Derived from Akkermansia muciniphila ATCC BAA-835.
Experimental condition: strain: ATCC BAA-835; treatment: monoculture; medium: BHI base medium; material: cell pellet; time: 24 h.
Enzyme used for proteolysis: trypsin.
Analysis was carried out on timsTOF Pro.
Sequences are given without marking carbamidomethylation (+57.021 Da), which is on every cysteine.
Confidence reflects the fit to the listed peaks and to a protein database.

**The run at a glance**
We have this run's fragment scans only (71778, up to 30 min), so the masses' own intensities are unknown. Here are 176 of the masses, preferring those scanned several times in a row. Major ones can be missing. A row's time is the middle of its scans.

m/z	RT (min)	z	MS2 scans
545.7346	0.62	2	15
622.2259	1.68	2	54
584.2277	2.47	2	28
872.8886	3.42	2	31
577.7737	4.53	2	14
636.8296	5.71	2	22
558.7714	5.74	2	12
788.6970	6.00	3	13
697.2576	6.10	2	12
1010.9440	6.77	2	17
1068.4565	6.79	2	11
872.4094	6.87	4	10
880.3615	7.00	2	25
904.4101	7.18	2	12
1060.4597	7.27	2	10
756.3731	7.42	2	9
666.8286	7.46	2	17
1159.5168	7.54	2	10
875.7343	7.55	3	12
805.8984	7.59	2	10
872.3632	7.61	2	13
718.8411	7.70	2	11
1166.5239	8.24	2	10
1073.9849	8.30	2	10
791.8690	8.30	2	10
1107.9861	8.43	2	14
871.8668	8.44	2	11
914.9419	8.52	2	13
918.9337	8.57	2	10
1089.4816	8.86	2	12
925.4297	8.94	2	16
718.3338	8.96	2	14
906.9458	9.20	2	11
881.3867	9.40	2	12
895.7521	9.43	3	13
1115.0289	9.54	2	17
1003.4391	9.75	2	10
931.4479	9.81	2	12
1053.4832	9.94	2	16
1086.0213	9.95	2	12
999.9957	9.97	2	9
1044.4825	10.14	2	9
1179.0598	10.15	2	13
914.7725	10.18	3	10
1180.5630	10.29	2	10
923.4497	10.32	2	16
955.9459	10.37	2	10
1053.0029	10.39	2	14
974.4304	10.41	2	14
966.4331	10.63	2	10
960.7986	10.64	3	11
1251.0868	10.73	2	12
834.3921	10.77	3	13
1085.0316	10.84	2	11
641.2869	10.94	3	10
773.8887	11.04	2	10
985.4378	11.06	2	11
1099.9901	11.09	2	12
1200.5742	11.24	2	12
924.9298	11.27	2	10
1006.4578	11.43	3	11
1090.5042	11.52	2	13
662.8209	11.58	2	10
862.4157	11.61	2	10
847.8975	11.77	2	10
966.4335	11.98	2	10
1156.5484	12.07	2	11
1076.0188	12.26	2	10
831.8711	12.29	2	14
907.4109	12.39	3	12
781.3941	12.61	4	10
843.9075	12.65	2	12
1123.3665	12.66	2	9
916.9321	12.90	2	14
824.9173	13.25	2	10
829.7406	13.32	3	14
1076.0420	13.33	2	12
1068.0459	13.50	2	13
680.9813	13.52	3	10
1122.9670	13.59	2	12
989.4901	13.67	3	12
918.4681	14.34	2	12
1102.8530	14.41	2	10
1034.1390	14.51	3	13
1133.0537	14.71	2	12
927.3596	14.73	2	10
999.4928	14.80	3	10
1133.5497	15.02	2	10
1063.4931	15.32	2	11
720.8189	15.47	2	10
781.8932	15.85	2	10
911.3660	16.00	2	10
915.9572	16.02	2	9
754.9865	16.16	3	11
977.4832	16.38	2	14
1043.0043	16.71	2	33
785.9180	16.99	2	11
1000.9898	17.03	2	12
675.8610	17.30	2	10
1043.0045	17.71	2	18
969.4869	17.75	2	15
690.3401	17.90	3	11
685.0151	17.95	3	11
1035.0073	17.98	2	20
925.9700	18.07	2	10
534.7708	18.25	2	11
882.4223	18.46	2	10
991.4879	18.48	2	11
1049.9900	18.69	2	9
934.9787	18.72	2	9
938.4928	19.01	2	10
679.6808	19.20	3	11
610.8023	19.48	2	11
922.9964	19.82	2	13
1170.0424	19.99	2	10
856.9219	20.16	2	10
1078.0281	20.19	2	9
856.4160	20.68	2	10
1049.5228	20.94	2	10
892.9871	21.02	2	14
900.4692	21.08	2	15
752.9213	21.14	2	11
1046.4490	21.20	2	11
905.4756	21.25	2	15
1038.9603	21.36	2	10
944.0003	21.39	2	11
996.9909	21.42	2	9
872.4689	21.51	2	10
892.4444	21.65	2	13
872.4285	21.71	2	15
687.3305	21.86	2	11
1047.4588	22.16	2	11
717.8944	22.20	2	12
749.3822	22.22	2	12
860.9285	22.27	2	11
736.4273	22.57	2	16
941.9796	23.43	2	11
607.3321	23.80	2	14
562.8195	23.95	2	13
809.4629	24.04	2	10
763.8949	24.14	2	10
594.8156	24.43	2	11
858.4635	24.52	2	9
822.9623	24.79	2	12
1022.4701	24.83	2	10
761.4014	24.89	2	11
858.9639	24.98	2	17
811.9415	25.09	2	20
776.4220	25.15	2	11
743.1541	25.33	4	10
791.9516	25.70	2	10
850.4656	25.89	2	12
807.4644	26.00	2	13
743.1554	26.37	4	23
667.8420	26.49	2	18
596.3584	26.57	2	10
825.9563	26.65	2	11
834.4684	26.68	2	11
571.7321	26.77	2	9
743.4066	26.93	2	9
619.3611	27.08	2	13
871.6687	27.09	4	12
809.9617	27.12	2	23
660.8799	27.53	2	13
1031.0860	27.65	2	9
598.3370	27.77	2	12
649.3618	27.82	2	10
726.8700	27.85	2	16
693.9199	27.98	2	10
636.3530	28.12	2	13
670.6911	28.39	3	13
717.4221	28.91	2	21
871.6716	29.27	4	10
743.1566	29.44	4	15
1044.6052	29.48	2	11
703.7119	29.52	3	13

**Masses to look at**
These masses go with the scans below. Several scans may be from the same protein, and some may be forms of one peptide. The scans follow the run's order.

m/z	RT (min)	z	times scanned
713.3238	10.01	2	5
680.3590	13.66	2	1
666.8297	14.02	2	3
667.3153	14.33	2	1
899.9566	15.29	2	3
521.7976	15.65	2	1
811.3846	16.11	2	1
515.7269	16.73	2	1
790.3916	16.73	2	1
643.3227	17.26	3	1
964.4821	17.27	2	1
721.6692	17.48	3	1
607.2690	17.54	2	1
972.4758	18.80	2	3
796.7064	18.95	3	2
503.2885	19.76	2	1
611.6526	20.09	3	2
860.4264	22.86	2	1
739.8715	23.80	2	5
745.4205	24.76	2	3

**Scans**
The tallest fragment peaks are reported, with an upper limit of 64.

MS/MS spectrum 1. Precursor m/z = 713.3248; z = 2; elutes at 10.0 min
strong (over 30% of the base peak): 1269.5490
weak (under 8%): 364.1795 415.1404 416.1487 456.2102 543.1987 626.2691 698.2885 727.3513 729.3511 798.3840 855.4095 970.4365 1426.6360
Match: no confident match

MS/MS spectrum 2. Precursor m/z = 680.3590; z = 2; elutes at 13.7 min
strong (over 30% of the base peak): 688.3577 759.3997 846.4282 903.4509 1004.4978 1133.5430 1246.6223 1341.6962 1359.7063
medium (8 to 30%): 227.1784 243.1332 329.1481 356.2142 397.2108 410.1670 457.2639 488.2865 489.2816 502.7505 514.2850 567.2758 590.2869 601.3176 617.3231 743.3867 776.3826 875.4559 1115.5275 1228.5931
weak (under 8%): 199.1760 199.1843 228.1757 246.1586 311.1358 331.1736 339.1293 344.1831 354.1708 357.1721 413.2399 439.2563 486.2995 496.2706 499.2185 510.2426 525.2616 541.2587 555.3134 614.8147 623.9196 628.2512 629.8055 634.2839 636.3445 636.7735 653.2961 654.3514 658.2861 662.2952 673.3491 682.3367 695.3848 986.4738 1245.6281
Match: ILETGSAAELEAR, near certain, 99%
Source protein: Amidohydrolase (Amuc_1688, B2UM62)
Peak assignments: 1359.7063 [parent+]; 1004.4978 [y10+]; 688.3577 [y6+]; 903.4509 [y9+]; 1246.6223 [y12+]; 759.3997 [y7+]; 1133.5430 [y11+]; 846.4282 [y8+]; 617.3231 [y5+]; 457.2639 [b4+]; 356.2142 [b3+]; 567.2758 [y11++]; 1115.5275 [y11-H2O+]; 502.7505 [y10++]; 488.2865 [y4+]; 601.3176 [b6+]; 227.1784 [b2+]; 1228.5931 [y12-H2O+]; 243.1332 [internal LE]; 743.3867 [b8+]; 514.2850 [b5+]; 199.1843 [a2+]; 614.8147 [y12-H2O++]; 496.2706 [b5-H2O+]; 439.2563 [b4-H2O+]; 246.1586 [y2+]; 654.3514 [b7-H2O+]; 344.1831 [internal LET]; 986.4738 [y10-H2O+]

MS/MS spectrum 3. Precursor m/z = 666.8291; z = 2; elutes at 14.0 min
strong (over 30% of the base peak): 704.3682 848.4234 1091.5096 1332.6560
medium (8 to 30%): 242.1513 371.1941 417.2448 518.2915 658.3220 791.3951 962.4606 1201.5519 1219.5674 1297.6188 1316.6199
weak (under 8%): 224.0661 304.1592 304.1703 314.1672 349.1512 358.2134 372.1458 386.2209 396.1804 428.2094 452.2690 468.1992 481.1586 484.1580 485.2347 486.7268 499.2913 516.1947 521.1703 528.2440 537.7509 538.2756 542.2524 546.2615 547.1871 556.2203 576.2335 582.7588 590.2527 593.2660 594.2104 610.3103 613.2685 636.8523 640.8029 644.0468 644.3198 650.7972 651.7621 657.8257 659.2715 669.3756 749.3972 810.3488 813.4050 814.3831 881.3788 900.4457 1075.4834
Match: LQENGSWTIER, near certain, 99%
Source protein: Pyridoxamine 5'-phosphate oxidase (Amuc_1262, B2URK2)
Peak assignments: 1332.6560 [parent+]; 1091.5096 [y9+]; 704.3682 [y5+]; 848.4234 [y7+]; 1219.5674 [y10+]; 1201.5519 [y10-H2O+]; 518.2915 [y4+]; 962.4606 [y8+]; 417.2448 [y3+]; 242.1513 [b2+]; 791.3951 [y6+]; 658.3220 [parent-NH3++]; 371.1941 [b3+]; 542.2524 [b5+]; 485.2347 [b4+]; 657.8257 [parent-H2O++]; 546.2615 [y9++]; 537.7509 [y9-NH3++]; 304.1592 [y2+]

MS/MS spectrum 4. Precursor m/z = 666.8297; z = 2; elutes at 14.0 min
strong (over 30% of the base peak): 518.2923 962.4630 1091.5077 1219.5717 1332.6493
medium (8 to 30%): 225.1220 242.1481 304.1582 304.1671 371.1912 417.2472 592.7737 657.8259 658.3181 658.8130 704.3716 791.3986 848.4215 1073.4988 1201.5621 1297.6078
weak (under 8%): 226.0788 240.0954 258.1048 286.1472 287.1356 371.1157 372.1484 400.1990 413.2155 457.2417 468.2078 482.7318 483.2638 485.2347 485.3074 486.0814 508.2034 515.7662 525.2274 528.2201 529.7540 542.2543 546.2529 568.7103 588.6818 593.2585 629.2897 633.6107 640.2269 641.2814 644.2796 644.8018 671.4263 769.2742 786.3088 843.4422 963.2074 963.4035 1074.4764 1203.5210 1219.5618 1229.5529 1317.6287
Same precursor as scan 3 and at about the same time. Shared peaks include scan 3's y4+, y5+, y6+, y7+, y8+, y9+, y9++ and y10+.
Match: LQENGSWTIER, near certain, 99%
Source protein: Pyridoxamine 5'-phosphate oxidase (Amuc_1262, B2URK2)
Peak assignments: 1332.6493 [parent+]; 1091.5077 [y9+]; 962.4630 [y8+]; 518.2923 [y4+]; 1219.5717 [y10+]; 1201.5621 [y10-H2O+]; 848.4215 [y7+]; 242.1481 [b2+]; 225.1220 [b2-NH3+]; 791.3986 [y6+]; 658.3181 [parent-NH3++]; 657.8259 [parent-H2O++]; 704.3716 [y5+]; 304.1582 [y2+]; 417.2472 [y3+]; 371.1912 [b3+]; 1073.4988 [y9-H2O+]; 468.2078 [b4-NH3+]; 546.2529 [y9++]; 372.1484 [internal QEN]; 457.2417 [a4+]; 525.2274 [b5-NH3+]; 542.2543 [b5+]; 629.2897 [b6+]; 1074.4764 [y9-NH3+]; 485.2347 [b4+]; 287.1356 [y2-NH3+]; 286.1472 [y2-H2O+]

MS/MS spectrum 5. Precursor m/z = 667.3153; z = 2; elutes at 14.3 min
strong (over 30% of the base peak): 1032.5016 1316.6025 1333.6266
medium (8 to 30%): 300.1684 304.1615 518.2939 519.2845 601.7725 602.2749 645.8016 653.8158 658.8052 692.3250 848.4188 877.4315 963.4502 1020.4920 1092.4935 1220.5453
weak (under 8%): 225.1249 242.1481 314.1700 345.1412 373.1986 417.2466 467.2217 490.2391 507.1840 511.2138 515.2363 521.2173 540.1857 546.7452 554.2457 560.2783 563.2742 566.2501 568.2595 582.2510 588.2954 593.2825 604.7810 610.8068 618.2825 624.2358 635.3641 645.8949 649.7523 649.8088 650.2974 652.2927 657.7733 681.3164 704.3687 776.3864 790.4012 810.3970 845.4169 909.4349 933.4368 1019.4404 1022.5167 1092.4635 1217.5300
Match: LQEDGSWTIER, very likely, 90%
Source protein: Pyridoxamine 5'-phosphate oxidase (Amuc_1262, B2URK2) (or a close relative)
Peak assignments: 1333.6266 [parent+]; 1220.5453 [y10+]; 602.2749 [y10-NH3++]; 1092.4935 [y9+]; 658.8052 [parent-NH3++]; 963.4502 [y8+]; 601.7725 [y10-H2O++]; 518.2939 [y4+]; 304.1615 [y2+]; 848.4188 [y7+]; 242.1481 [b2+]; 546.7452 [y9++]; 704.3687 [y5+]; 225.1249 [b2-NH3+]; 417.2466 [y3+]

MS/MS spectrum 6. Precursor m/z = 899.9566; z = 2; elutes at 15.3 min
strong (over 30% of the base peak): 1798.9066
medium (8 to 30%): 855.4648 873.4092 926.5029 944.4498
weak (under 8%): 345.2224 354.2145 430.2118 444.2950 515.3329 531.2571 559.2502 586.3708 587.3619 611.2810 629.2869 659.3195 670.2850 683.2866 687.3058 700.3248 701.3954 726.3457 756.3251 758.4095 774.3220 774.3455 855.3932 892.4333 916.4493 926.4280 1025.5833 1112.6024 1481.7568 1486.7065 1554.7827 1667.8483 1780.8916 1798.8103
Match: MLGGAEQSVAPGDAAVAVR, near certain, 99%
Source protein: Amidohydrolase (Amuc_1688, B2UM62)
Peak assignments: 1798.9066 [parent+]; 855.4648 [y9+]; 926.5029 [y10+]; 944.4498 [b10+]; 873.4092 [b9+]; 559.2502 [b6+]; 687.3058 [b7+]; 1554.7827 [y17+]; 774.3455 [b8+]; 855.3932 [b9-H2O+]; 1667.8483 [y18+]; 1112.6024 [y12+]; 345.2224 [y3+]; 586.3708 [y6+]; 926.4280 [b10-H2O+]; 515.3329 [y5+]; 1025.5833 [y11+]; 430.2118 [b5+]; 670.2850 [b7-NH3+]; 916.4493 [a10+]; 758.4095 [y8+]; 659.3195 [a7+]; 444.2950 [y4+]; 701.3954 [y7+]; 531.2571 [a6+]; 756.3251 [b8-H2O+]

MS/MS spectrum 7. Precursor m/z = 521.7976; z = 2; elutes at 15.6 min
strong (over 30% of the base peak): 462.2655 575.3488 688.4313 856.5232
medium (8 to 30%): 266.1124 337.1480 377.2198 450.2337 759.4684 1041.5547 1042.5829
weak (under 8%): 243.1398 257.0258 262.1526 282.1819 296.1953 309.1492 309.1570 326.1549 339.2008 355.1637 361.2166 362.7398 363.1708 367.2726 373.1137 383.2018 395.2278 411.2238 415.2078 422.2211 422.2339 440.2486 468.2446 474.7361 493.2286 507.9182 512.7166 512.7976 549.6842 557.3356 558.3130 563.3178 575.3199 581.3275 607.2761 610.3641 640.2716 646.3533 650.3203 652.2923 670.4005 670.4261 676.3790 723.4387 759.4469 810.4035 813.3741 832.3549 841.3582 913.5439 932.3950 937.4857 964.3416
Match: EGPALLTVSR, near certain, 99%
Source protein: 2-alkenal reductase (Amuc_0810, B2UQA8)
Peak assignments: 575.3488 [y5+]; 462.2655 [y4+]; 688.4313 [y6+]; 856.5232 [y8+]; 337.1480 [b4-H2O+]; 759.4684 [y7+]; 266.1124 [b3-H2O+]; 1042.5829 [parent+]; 450.2337 [b5-H2O+]; 913.5439 [y9+]; 440.2486 [a5+]; 355.1637 [b4+]; 361.2166 [y3+]; 468.2446 [b5+]; 563.3178 [b6-H2O+]; 581.3275 [b6+]; 262.1526 [y2+]; 557.3356 [y5-H2O+]; 512.7976 [parent-H2O++]; 282.1819 [internal PAL]; 339.2008 [internal GPAL]; 670.4261 [y6-H2O+]

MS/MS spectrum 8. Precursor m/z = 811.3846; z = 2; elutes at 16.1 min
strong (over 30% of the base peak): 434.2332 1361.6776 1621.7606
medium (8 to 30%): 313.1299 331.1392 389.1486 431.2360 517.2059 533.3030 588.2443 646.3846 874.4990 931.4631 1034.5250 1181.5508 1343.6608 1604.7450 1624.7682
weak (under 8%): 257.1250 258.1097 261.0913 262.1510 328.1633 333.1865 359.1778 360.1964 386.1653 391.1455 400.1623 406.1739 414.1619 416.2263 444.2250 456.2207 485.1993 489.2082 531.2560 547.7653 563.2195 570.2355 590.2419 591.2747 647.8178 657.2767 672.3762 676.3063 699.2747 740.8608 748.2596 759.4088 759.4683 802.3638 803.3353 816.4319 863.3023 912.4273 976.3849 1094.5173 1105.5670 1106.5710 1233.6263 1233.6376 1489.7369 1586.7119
Match: MEQQACDLLVTASR, near certain, 99%
Source protein: Amidohydrolase (Amuc_1688, B2UM62)
Peak assignments: 1621.7606 [parent+]; 434.2332 [y4+]; 1361.6776 [y12+]; 533.3030 [y5+]; 1343.6608 [y12-H2O+]; 588.2443 [b5+]; 646.3846 [y6+]; 517.2059 [b4+]; 1034.5250 [y9+]; 389.1486 [b3+]; 874.4990 [y8+]; 416.2263 [y4-H2O+]; 1106.5710 [y10+ iso1]; 1233.6263 [y11+]; 759.4683 [y7+]; 386.1653 [internal EQQ]; 1105.5670 [y10+]; 863.3023 [b7+]; 333.1865 [y3+]; 489.2082 [a4+]; 257.1250 [internal QQ]; 258.1097 [internal EQ]; 262.1510 [y2+]; 570.2355 [b5-H2O+]; 976.3849 [b8+]; 261.0913 [b2+]; 328.1633 [internal QQA]

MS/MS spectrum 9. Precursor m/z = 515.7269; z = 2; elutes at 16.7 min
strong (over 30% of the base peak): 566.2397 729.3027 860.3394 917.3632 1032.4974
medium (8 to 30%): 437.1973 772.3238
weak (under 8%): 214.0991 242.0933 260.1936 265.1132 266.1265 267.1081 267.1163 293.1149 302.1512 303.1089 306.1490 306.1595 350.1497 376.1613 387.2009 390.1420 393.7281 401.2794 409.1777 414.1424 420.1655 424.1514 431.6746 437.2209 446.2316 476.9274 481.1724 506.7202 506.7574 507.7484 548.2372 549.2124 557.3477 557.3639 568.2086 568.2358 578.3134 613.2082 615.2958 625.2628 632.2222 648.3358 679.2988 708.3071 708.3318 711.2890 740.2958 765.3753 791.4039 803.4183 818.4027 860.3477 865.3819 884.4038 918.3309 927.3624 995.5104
Match: LGMYEMMR, near certain, 99%
Source protein: Amidohydrolase (Amuc_1688, B2UM62)
Peak assignments: 729.3027 [y5+]; 917.3632 [y7+]; 566.2397 [y4+]; 437.1973 [y3+]; 711.2890 [y5-H2O+]; 549.2124 [y4-NH3+]; 424.1514 [internal MYE]; 860.3477 [y6+]; 306.1595 [y2+]; 481.1724 [internal GMYE]; 302.1512 [b3+]; 506.7202 [parent-H2O++]

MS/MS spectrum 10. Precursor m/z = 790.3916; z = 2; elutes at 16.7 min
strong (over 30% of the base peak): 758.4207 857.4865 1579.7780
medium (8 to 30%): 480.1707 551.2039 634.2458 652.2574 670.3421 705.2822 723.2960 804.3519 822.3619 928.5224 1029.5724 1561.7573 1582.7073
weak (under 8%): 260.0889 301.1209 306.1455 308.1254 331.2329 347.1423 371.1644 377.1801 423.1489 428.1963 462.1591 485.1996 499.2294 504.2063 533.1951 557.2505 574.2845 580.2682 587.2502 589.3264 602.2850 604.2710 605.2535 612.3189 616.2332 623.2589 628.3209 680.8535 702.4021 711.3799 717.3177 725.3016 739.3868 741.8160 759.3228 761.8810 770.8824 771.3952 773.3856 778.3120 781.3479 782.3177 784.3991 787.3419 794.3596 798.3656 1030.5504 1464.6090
Match: GYSGDATAVPAMQALK, near certain, 99%
Source protein: Amidohydrolase (Amuc_1688, B2UM62)
Peak assignments: 758.4207 [y7+]; 1579.7780 [parent+]; 857.4865 [y8+]; 822.3619 [b9+]; 928.5224 [y9+]; 804.3519 [b9-H2O+]; 551.2039 [b6+]; 652.2574 [b7+]; 1029.5724 [y10+]; 634.2458 [b7-H2O+]; 480.1707 [b5+]; 705.2822 [b8-H2O+]; 723.2960 [b8+]; 308.1254 [b3+]; 499.2294 [internal PAMQA]; 533.1951 [b6-H2O+]; 628.3209 [y13-NH3++]; 331.2329 [y3+]; 462.1591 [b5-H2O+]; 612.3189 [internal PAMQAL]; 428.1963 [internal PAMQ]; 260.0889 [internal SGD]; 761.8810 [y15++]; 423.1489 [internal YSGD]

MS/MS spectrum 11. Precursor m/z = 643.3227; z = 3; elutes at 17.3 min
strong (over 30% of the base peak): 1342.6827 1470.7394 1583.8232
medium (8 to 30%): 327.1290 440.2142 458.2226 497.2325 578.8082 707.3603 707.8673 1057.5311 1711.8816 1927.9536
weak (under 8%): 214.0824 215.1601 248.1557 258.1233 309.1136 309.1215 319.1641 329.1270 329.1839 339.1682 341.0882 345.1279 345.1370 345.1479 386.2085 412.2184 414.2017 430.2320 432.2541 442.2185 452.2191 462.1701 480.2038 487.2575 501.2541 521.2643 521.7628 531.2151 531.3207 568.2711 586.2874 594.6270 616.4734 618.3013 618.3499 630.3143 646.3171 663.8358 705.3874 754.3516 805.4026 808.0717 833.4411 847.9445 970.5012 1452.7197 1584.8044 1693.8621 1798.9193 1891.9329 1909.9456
Match: ESQLGAWVSHQSSVISGR, near certain, 99%
Source protein: Pyridoxamine 5'-phosphate oxidase (Amuc_1262, B2URK2)
Peak assignments: 1470.7394 [y14+]; 1583.8232 [y15+]; 1342.6827 [y12+]; 1927.9536 [parent+]; 327.1290 [b3-H2O+]; 1711.8816 [y16+]; 707.8673 [y13++ iso1]; 497.2325 [b5-H2O+]; 707.3603 [y13++]; 1057.5311 [y10+]; 578.8082 [y11++]; 458.2226 [b4+]; 440.2142 [b4-H2O+]; 1693.8621 [y16-H2O+]; 345.1370 [b3+]; 568.2711 [b6-H2O+]; 970.5012 [y9+]; 705.3874 [y7+]; 618.3499 [y6+]; 1798.9193 [y17+]; 833.4411 [y8+]; 1452.7197 [y14-H2O+]; 531.3207 [y5+]; 432.2541 [y4+]; 754.3516 [b7-H2O+]; 847.9445 [y16-NH3++]; 258.1233 [internal AW]; 586.2874 [b6+]; 805.4026 [b15++]

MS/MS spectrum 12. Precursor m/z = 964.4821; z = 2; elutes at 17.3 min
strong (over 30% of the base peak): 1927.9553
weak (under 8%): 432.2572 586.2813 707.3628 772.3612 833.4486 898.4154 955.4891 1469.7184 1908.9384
The same neutral mass as scan 11, in a different charge state and at about the same time. Shared peaks include scan 11's b6+, y4+, y8+ and y13++.
Match: ESQLGAWVSHQSSVISGR, very likely, 90%
Source protein: Pyridoxamine 5'-phosphate oxidase (Amuc_1262, B2URK2)
Peak assignments: 1927.9553 [parent+]; 955.4891 [parent-H2O++]; 586.2813 [b6+]; 833.4486 [y8+]; 772.3612 [b7+]; 432.2572 [y4+]; 707.3628 [y13++]

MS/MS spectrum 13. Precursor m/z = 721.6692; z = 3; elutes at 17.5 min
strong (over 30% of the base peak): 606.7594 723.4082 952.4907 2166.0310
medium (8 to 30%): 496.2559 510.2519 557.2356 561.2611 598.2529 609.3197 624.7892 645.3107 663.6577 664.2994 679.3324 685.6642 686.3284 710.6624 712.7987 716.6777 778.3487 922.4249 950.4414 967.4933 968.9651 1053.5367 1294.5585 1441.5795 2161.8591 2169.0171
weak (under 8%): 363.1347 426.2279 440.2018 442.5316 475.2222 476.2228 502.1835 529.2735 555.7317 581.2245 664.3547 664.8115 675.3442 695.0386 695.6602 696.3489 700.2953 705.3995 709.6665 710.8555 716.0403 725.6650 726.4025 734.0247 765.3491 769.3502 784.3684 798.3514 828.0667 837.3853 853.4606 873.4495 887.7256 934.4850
Match: YYHTVTANCTTELVDTFK, near certain, 99%
Source protein: Lnb N-terminal periplasmic domain-containing protein (Amuc_1997, B2UP37)
Peak assignments: 952.4907 [y8+]; 510.2519 [y4+]; 609.3197 [y5+]; 664.2994 [b5+]; 1053.5367 [y9+]; 765.3491 [b6+]; 555.7317 [b9++]; 934.4850 [y8-H2O+]; 426.2279 [y7++]

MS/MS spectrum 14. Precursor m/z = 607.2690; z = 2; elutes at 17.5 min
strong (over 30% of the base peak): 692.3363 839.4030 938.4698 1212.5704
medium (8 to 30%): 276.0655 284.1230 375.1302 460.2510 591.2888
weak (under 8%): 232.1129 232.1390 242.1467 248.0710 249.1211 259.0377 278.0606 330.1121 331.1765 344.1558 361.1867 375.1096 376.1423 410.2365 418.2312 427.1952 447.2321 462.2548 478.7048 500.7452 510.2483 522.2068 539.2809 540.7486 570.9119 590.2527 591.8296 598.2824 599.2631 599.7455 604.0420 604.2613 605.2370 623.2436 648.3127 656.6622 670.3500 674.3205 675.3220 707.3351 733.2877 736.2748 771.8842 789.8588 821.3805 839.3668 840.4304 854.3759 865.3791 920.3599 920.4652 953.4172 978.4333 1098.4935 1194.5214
Match: DCVFTMVEGR, near certain, 99%
Source protein: Amidohydrolase (Amuc_1688, B2UM62)
Peak assignments: 839.4030 [y7+]; 692.3363 [y6+]; 938.4698 [y8+]; 591.2888 [y5+]; 276.0655 [b2+]; 460.2510 [y4+]; 375.1302 [b3+]; 623.2436 [b5+]; 522.2068 [b4+]; 248.0710 [a2+]; 232.1390 [y2+]; 675.3220 [y6-NH3+]; 1098.4935 [y9+]; 605.2370 [b5-H2O+]; 674.3205 [y6-H2O+]; 920.4652 [y8-H2O+]; 821.3805 [y7-H2O+]; 361.1867 [y3+]; 344.1558 [y3-NH3+]; 736.2748 [b6-H2O+]; 540.7486 [y9-H2O++]; 249.1211 [internal FT]

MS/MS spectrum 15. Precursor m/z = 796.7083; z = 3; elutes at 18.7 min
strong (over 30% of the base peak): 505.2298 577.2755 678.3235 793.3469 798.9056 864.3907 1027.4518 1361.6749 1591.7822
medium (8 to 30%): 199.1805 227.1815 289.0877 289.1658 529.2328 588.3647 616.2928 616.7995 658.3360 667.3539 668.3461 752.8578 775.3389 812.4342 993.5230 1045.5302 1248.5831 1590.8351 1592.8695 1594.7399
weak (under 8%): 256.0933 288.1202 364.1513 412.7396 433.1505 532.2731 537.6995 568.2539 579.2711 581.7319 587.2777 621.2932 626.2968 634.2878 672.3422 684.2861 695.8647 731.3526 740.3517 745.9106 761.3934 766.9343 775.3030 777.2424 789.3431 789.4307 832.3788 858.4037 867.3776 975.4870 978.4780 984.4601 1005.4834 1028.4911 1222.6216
Match: ILYDHGIYTDGLYADTAAEMR, very likely, 90%
Source protein: Amidohydrolase (Amuc_1688, B2UM62)
Peak assignments: 793.3469 [y7+]; 864.3907 [y8+]; 678.3235 [y6+]; 1027.4518 [y9+]; 505.2298 [y9-H2O++]; 577.2755 [y5+]; 1361.6749 [b12+]; 812.4342 [b7+]; 1248.5831 [b11+]; 775.3389 [y7-H2O+]; 199.1805 [a2+]; 672.3422 [b12-H2O++]; 288.1202 [internal ADT]; 975.4870 [b8+]; 587.2777 [b10-H2O++]

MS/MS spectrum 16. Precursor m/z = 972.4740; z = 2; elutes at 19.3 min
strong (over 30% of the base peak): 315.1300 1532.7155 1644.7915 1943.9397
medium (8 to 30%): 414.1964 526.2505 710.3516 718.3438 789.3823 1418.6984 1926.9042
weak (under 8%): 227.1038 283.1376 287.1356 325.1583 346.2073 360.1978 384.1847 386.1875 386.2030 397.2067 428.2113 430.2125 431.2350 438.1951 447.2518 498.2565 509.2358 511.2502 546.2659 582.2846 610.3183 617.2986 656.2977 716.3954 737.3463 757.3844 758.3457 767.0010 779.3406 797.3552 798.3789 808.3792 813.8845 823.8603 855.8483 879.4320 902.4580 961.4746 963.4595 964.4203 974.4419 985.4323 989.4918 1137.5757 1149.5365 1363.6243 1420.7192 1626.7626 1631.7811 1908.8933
Match: ADIPEPNAFSLATADAQGR, near certain, 99%
Source protein: Pyridoxamine 5'-phosphate oxidase (Amuc_1262, B2URK2)
Peak assignments: 1644.7915 [y16+]; 1943.9397 [parent+]; 315.1300 [internal DAQ]; 1418.6984 [y14+]; 526.2505 [b5+]; 718.3438 [y7+]; 789.3823 [y8+]; 1626.7626 [y16-H2O+]; 431.2350 [y4+]; 879.4320 [y17++]; 963.4595 [parent-H2O++]; 546.2659 [y5+]; 989.4918 [y10+]; 808.3792 [b8+]; 617.2986 [y6+]; 813.8845 [y16-H2O++]; 227.1038 [internal PE]; 656.2977 [internal PEPNAF]; 902.4580 [y9+]; 498.2565 [a5+]; 509.2358 [internal PEPNA]; 397.2067 [b4+]; 737.3463 [b7+]; 438.1951 [internal PEPN]; 283.1376 [internal PNA]; 360.1978 [y3+]

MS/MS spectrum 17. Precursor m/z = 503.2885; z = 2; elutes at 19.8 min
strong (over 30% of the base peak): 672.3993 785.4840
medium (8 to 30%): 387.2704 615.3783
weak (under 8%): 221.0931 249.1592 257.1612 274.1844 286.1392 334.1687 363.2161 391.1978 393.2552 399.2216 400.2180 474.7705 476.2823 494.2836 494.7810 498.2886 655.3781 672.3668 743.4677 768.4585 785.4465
Match: GYLGLDIVR, near certain, 99%
Source protein: 2-alkenal reductase (Amuc_0810, B2UQA8)
Peak assignments: 672.3993 [y6+]; 785.4840 [y7+]; 615.3783 [y5+]; 387.2704 [y3+]; 221.0931 [b2+]; 391.1978 [b4+]; 286.1392 [internal GLD]; 768.4585 [y7-NH3+]; 494.7810 [parent-NH3++]; 494.2836 [parent-H2O++]; 274.1844 [y2+]; 655.3781 [y6-NH3+]; 393.2552 [y7++]; 257.1612 [y2-NH3+]; 399.2216 [internal LGLD]; 474.7705 [y8++]; 334.1687 [b3+]

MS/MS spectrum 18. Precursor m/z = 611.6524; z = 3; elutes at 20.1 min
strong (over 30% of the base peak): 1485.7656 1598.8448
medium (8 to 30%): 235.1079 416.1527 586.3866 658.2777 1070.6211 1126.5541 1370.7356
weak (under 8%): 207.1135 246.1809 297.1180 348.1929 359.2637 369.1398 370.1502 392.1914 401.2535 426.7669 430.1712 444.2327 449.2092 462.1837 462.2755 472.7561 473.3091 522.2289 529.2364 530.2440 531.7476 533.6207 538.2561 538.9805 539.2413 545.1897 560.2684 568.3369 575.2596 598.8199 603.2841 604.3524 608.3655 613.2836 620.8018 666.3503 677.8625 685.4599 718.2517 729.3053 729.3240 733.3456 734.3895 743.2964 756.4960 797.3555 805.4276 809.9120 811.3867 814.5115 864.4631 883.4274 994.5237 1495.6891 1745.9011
Match: SFLDYHEAGGAVINIVK, near certain, 99%
Source protein: 2-alkenal reductase (Amuc_0810, B2UQA8)
Peak assignments: 1598.8448 [y15+]; 1485.7656 [y14+]; 1370.7356 [y13+]; 586.3866 [y5+]; 1070.6211 [y11+]; 416.1527 [internal DYH]; 235.1079 [b2+]; 430.1712 [internal YHE]; 1745.9011 [y16+]; 756.4960 [y7+]; 734.3895 [y14-H2O++]; 604.3524 [y12++]; 729.3240 [b14-NH3++]; 473.3091 [y4+]; 685.4599 [y6+]; 207.1135 [a2+]; 348.1929 [b3+]; 246.1809 [y2+]; 533.6207 [y15+++]; 864.4631 [y16-H2O++]; 529.2364 [internal LDYH]; 539.2413 [b10++]; 359.2637 [y3+]

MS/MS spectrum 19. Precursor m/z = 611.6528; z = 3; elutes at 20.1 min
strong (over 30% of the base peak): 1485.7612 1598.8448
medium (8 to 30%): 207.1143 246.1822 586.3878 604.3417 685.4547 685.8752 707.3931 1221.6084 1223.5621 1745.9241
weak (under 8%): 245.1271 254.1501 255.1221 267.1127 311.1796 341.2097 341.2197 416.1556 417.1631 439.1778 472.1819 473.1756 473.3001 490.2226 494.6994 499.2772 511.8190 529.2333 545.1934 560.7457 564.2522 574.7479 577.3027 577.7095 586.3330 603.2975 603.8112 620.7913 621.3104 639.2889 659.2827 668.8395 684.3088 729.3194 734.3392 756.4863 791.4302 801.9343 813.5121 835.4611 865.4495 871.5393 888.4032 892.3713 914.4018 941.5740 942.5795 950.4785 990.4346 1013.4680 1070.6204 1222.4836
The same precursor as scan 18 and at about the same time. Shared peaks include that scan's y5+, y6+, y7+, y11+, y12++, y14+, y15+ and y16+.
Match: SFLDYHEAGGAVINIVK, near certain, 99%
Source protein: 2-alkenal reductase (Amuc_0810, B2UQA8)
Peak assignments: 1598.8448 [y15+]; 1485.7612 [y14+]; 604.3417 [y12++]; 586.3878 [y5+]; 685.8752 [y13++]; 207.1143 [a2+]; 1745.9241 [y16+]; 685.4547 [y6+]; 246.1822 [y2+]; 942.5795 [y10+ iso1]; 574.7479 [b11++]; 941.5740 [y10+]; 473.3001 [y4+]; 545.1934 [internal DYHE]; 756.4863 [y7+]; 813.5121 [y8+]; 791.4302 [y15-NH3++]; 892.3713 [b7+]; 416.1556 [internal DYH]; 1070.6204 [y11+]

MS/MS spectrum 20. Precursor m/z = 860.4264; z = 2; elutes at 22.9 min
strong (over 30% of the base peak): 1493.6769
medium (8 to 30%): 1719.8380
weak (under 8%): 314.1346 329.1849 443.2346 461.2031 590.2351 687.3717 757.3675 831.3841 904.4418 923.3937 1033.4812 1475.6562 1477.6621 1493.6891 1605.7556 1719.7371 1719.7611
Match: IIPDTFEFWQGGPGR, very likely, 90%
Source protein: Pyridoxamine 5'-phosphate oxidase (Amuc_1262, B2URK2)
Peak assignments: 1493.6769 [y13+]; 1719.8380 [parent+]; 757.3675 [y7+]; 443.2346 [y5+]; 1475.6562 [y13-H2O+]; 904.4418 [y8+]; 687.3717 [b6+]; 1033.4812 [y9+]; 314.1346 [internal PDT]; 461.2031 [internal PDTF]

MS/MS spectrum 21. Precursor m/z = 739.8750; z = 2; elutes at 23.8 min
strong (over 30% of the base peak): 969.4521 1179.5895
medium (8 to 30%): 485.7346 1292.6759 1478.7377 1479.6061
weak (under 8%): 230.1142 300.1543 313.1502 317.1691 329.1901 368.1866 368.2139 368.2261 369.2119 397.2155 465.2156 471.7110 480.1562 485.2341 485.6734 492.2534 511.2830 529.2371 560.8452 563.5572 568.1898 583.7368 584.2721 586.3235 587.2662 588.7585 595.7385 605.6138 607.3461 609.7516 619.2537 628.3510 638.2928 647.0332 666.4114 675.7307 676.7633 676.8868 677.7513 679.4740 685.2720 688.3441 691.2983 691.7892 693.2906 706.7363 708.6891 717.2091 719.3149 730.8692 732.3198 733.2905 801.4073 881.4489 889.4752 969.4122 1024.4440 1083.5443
Match: GEIPLPSFWGGYR, near certain, 99%
Source protein: Pyridoxamine 5'-phosphate oxidase (Amuc_1262, B2URK2)
Peak assignments: 1179.5895 [y10+]; 969.4521 [y8+]; 1292.6759 [y11+]; 1478.7377 [parent+]; 485.2341 [y8++]; 397.2155 [b4+]; 300.1543 [b3+]; 369.2119 [a4+]; 607.3461 [b6+]; 638.2928 [y5+]; 730.8692 [parent-H2O++]

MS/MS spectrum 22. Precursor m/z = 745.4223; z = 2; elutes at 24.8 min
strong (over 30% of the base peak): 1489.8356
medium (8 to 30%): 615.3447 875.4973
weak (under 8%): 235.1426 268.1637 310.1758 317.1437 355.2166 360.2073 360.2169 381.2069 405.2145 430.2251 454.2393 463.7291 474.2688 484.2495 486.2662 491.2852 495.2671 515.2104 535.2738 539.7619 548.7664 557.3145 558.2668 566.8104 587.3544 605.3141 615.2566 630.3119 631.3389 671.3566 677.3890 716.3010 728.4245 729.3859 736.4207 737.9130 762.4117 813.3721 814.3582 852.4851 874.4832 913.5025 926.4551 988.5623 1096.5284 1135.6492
Match: PIGSFLFLGPTGVGK, very likely, 85%
Peak assignments: 1489.8356 [parent+]; 615.3447 [b6+]; 875.4973 [b8+]; 728.4245 [y8+]; 762.4117 [b7+]; 484.2495 [b5-H2O+]; 268.1637 [b3+]; 736.4207 [parent-H2O++]; 1135.6492 [y11+]; 587.3544 [a6+]

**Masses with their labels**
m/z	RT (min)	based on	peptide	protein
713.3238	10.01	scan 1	unassigned	-
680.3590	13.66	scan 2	ILETGSAAELEAR	Amidohydrolase (B2UM62)
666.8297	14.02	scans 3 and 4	LQENGSWTIER	Pyridoxamine 5'-phosphate oxidase (B2URK2)
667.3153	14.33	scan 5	LQEDGSWTIER	Pyridoxamine 5'-phosphate oxidase (B2URK2) (or a close relative)
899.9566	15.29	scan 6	MLGGAEQSVAPGDAAVAVR	Amidohydrolase (B2UM62)
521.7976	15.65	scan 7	EGPALLTVSR	2-alkenal reductase (B2UQA8)
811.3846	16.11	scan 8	MEQQACDLLVTASR	Amidohydrolase (B2UM62)
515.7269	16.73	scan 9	LGMYEMMR	Amidohydrolase (B2UM62)
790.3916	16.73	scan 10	GYSGDATAVPAMQALK	Amidohydrolase (B2UM62)
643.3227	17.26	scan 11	ESQLGAWVSHQSSVISGR	Pyridoxamine 5'-phosphate oxidase (B2URK2)
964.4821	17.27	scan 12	ESQLGAWVSHQSSVISGR	Pyridoxamine 5'-phosphate oxidase (B2URK2)
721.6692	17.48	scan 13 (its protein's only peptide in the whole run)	YYHTVTANCTTELVDTFK	Lnb N-terminal periplasmic domain-containing protein (B2UP37) (rests on one peptide)
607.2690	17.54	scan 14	DCVFTMVEGR	Amidohydrolase (B2UM62)
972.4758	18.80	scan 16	ADIPEPNAFSLATADAQGR	Pyridoxamine 5'-phosphate oxidase (B2URK2)
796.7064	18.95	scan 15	ILYDHGIYTDGLYADTAAEMR	Amidohydrolase (B2UM62)
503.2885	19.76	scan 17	GYLGLDIVR	2-alkenal reductase (B2UQA8)
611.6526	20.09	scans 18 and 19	SFLDYHEAGGAVINIVK	2-alkenal reductase (B2UQA8)
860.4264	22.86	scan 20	IIPDTFEFWQGGPGR	Pyridoxamine 5'-phosphate oxidase (B2URK2)
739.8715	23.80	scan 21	GEIPLPSFWGGYR	Pyridoxamine 5'-phosphate oxidase (B2URK2)
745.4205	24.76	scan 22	PIGSFLFLGPTGVGK	-

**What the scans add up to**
- Scans 2, 6, 8, 9, 10, 14 and 15: 7 peptides of Amidohydrolase (Amuc_1688, B2UM62). These scans cover residues 1-33, 37-49, 114-121, 331-346 and 400-430 of its 440 residues.
- Scans 3, 4, 5, 11, 12, 16, 20 and 21: 6 peptides of Pyridoxamine 5'-phosphate oxidase (Amuc_1262, B2URK2). These scans cover residues 38-56, 129-146, 163-190 and 199-209 of its 212 residues. 1 of the peptides could also come from a close relative.
- Scans 7, 17, 18 and 19: 3 peptides of 2-alkenal reductase (Amuc_0810, B2UQA8). These scans cover residues 271-279, 286-302 and 441-450 of its 487 residues.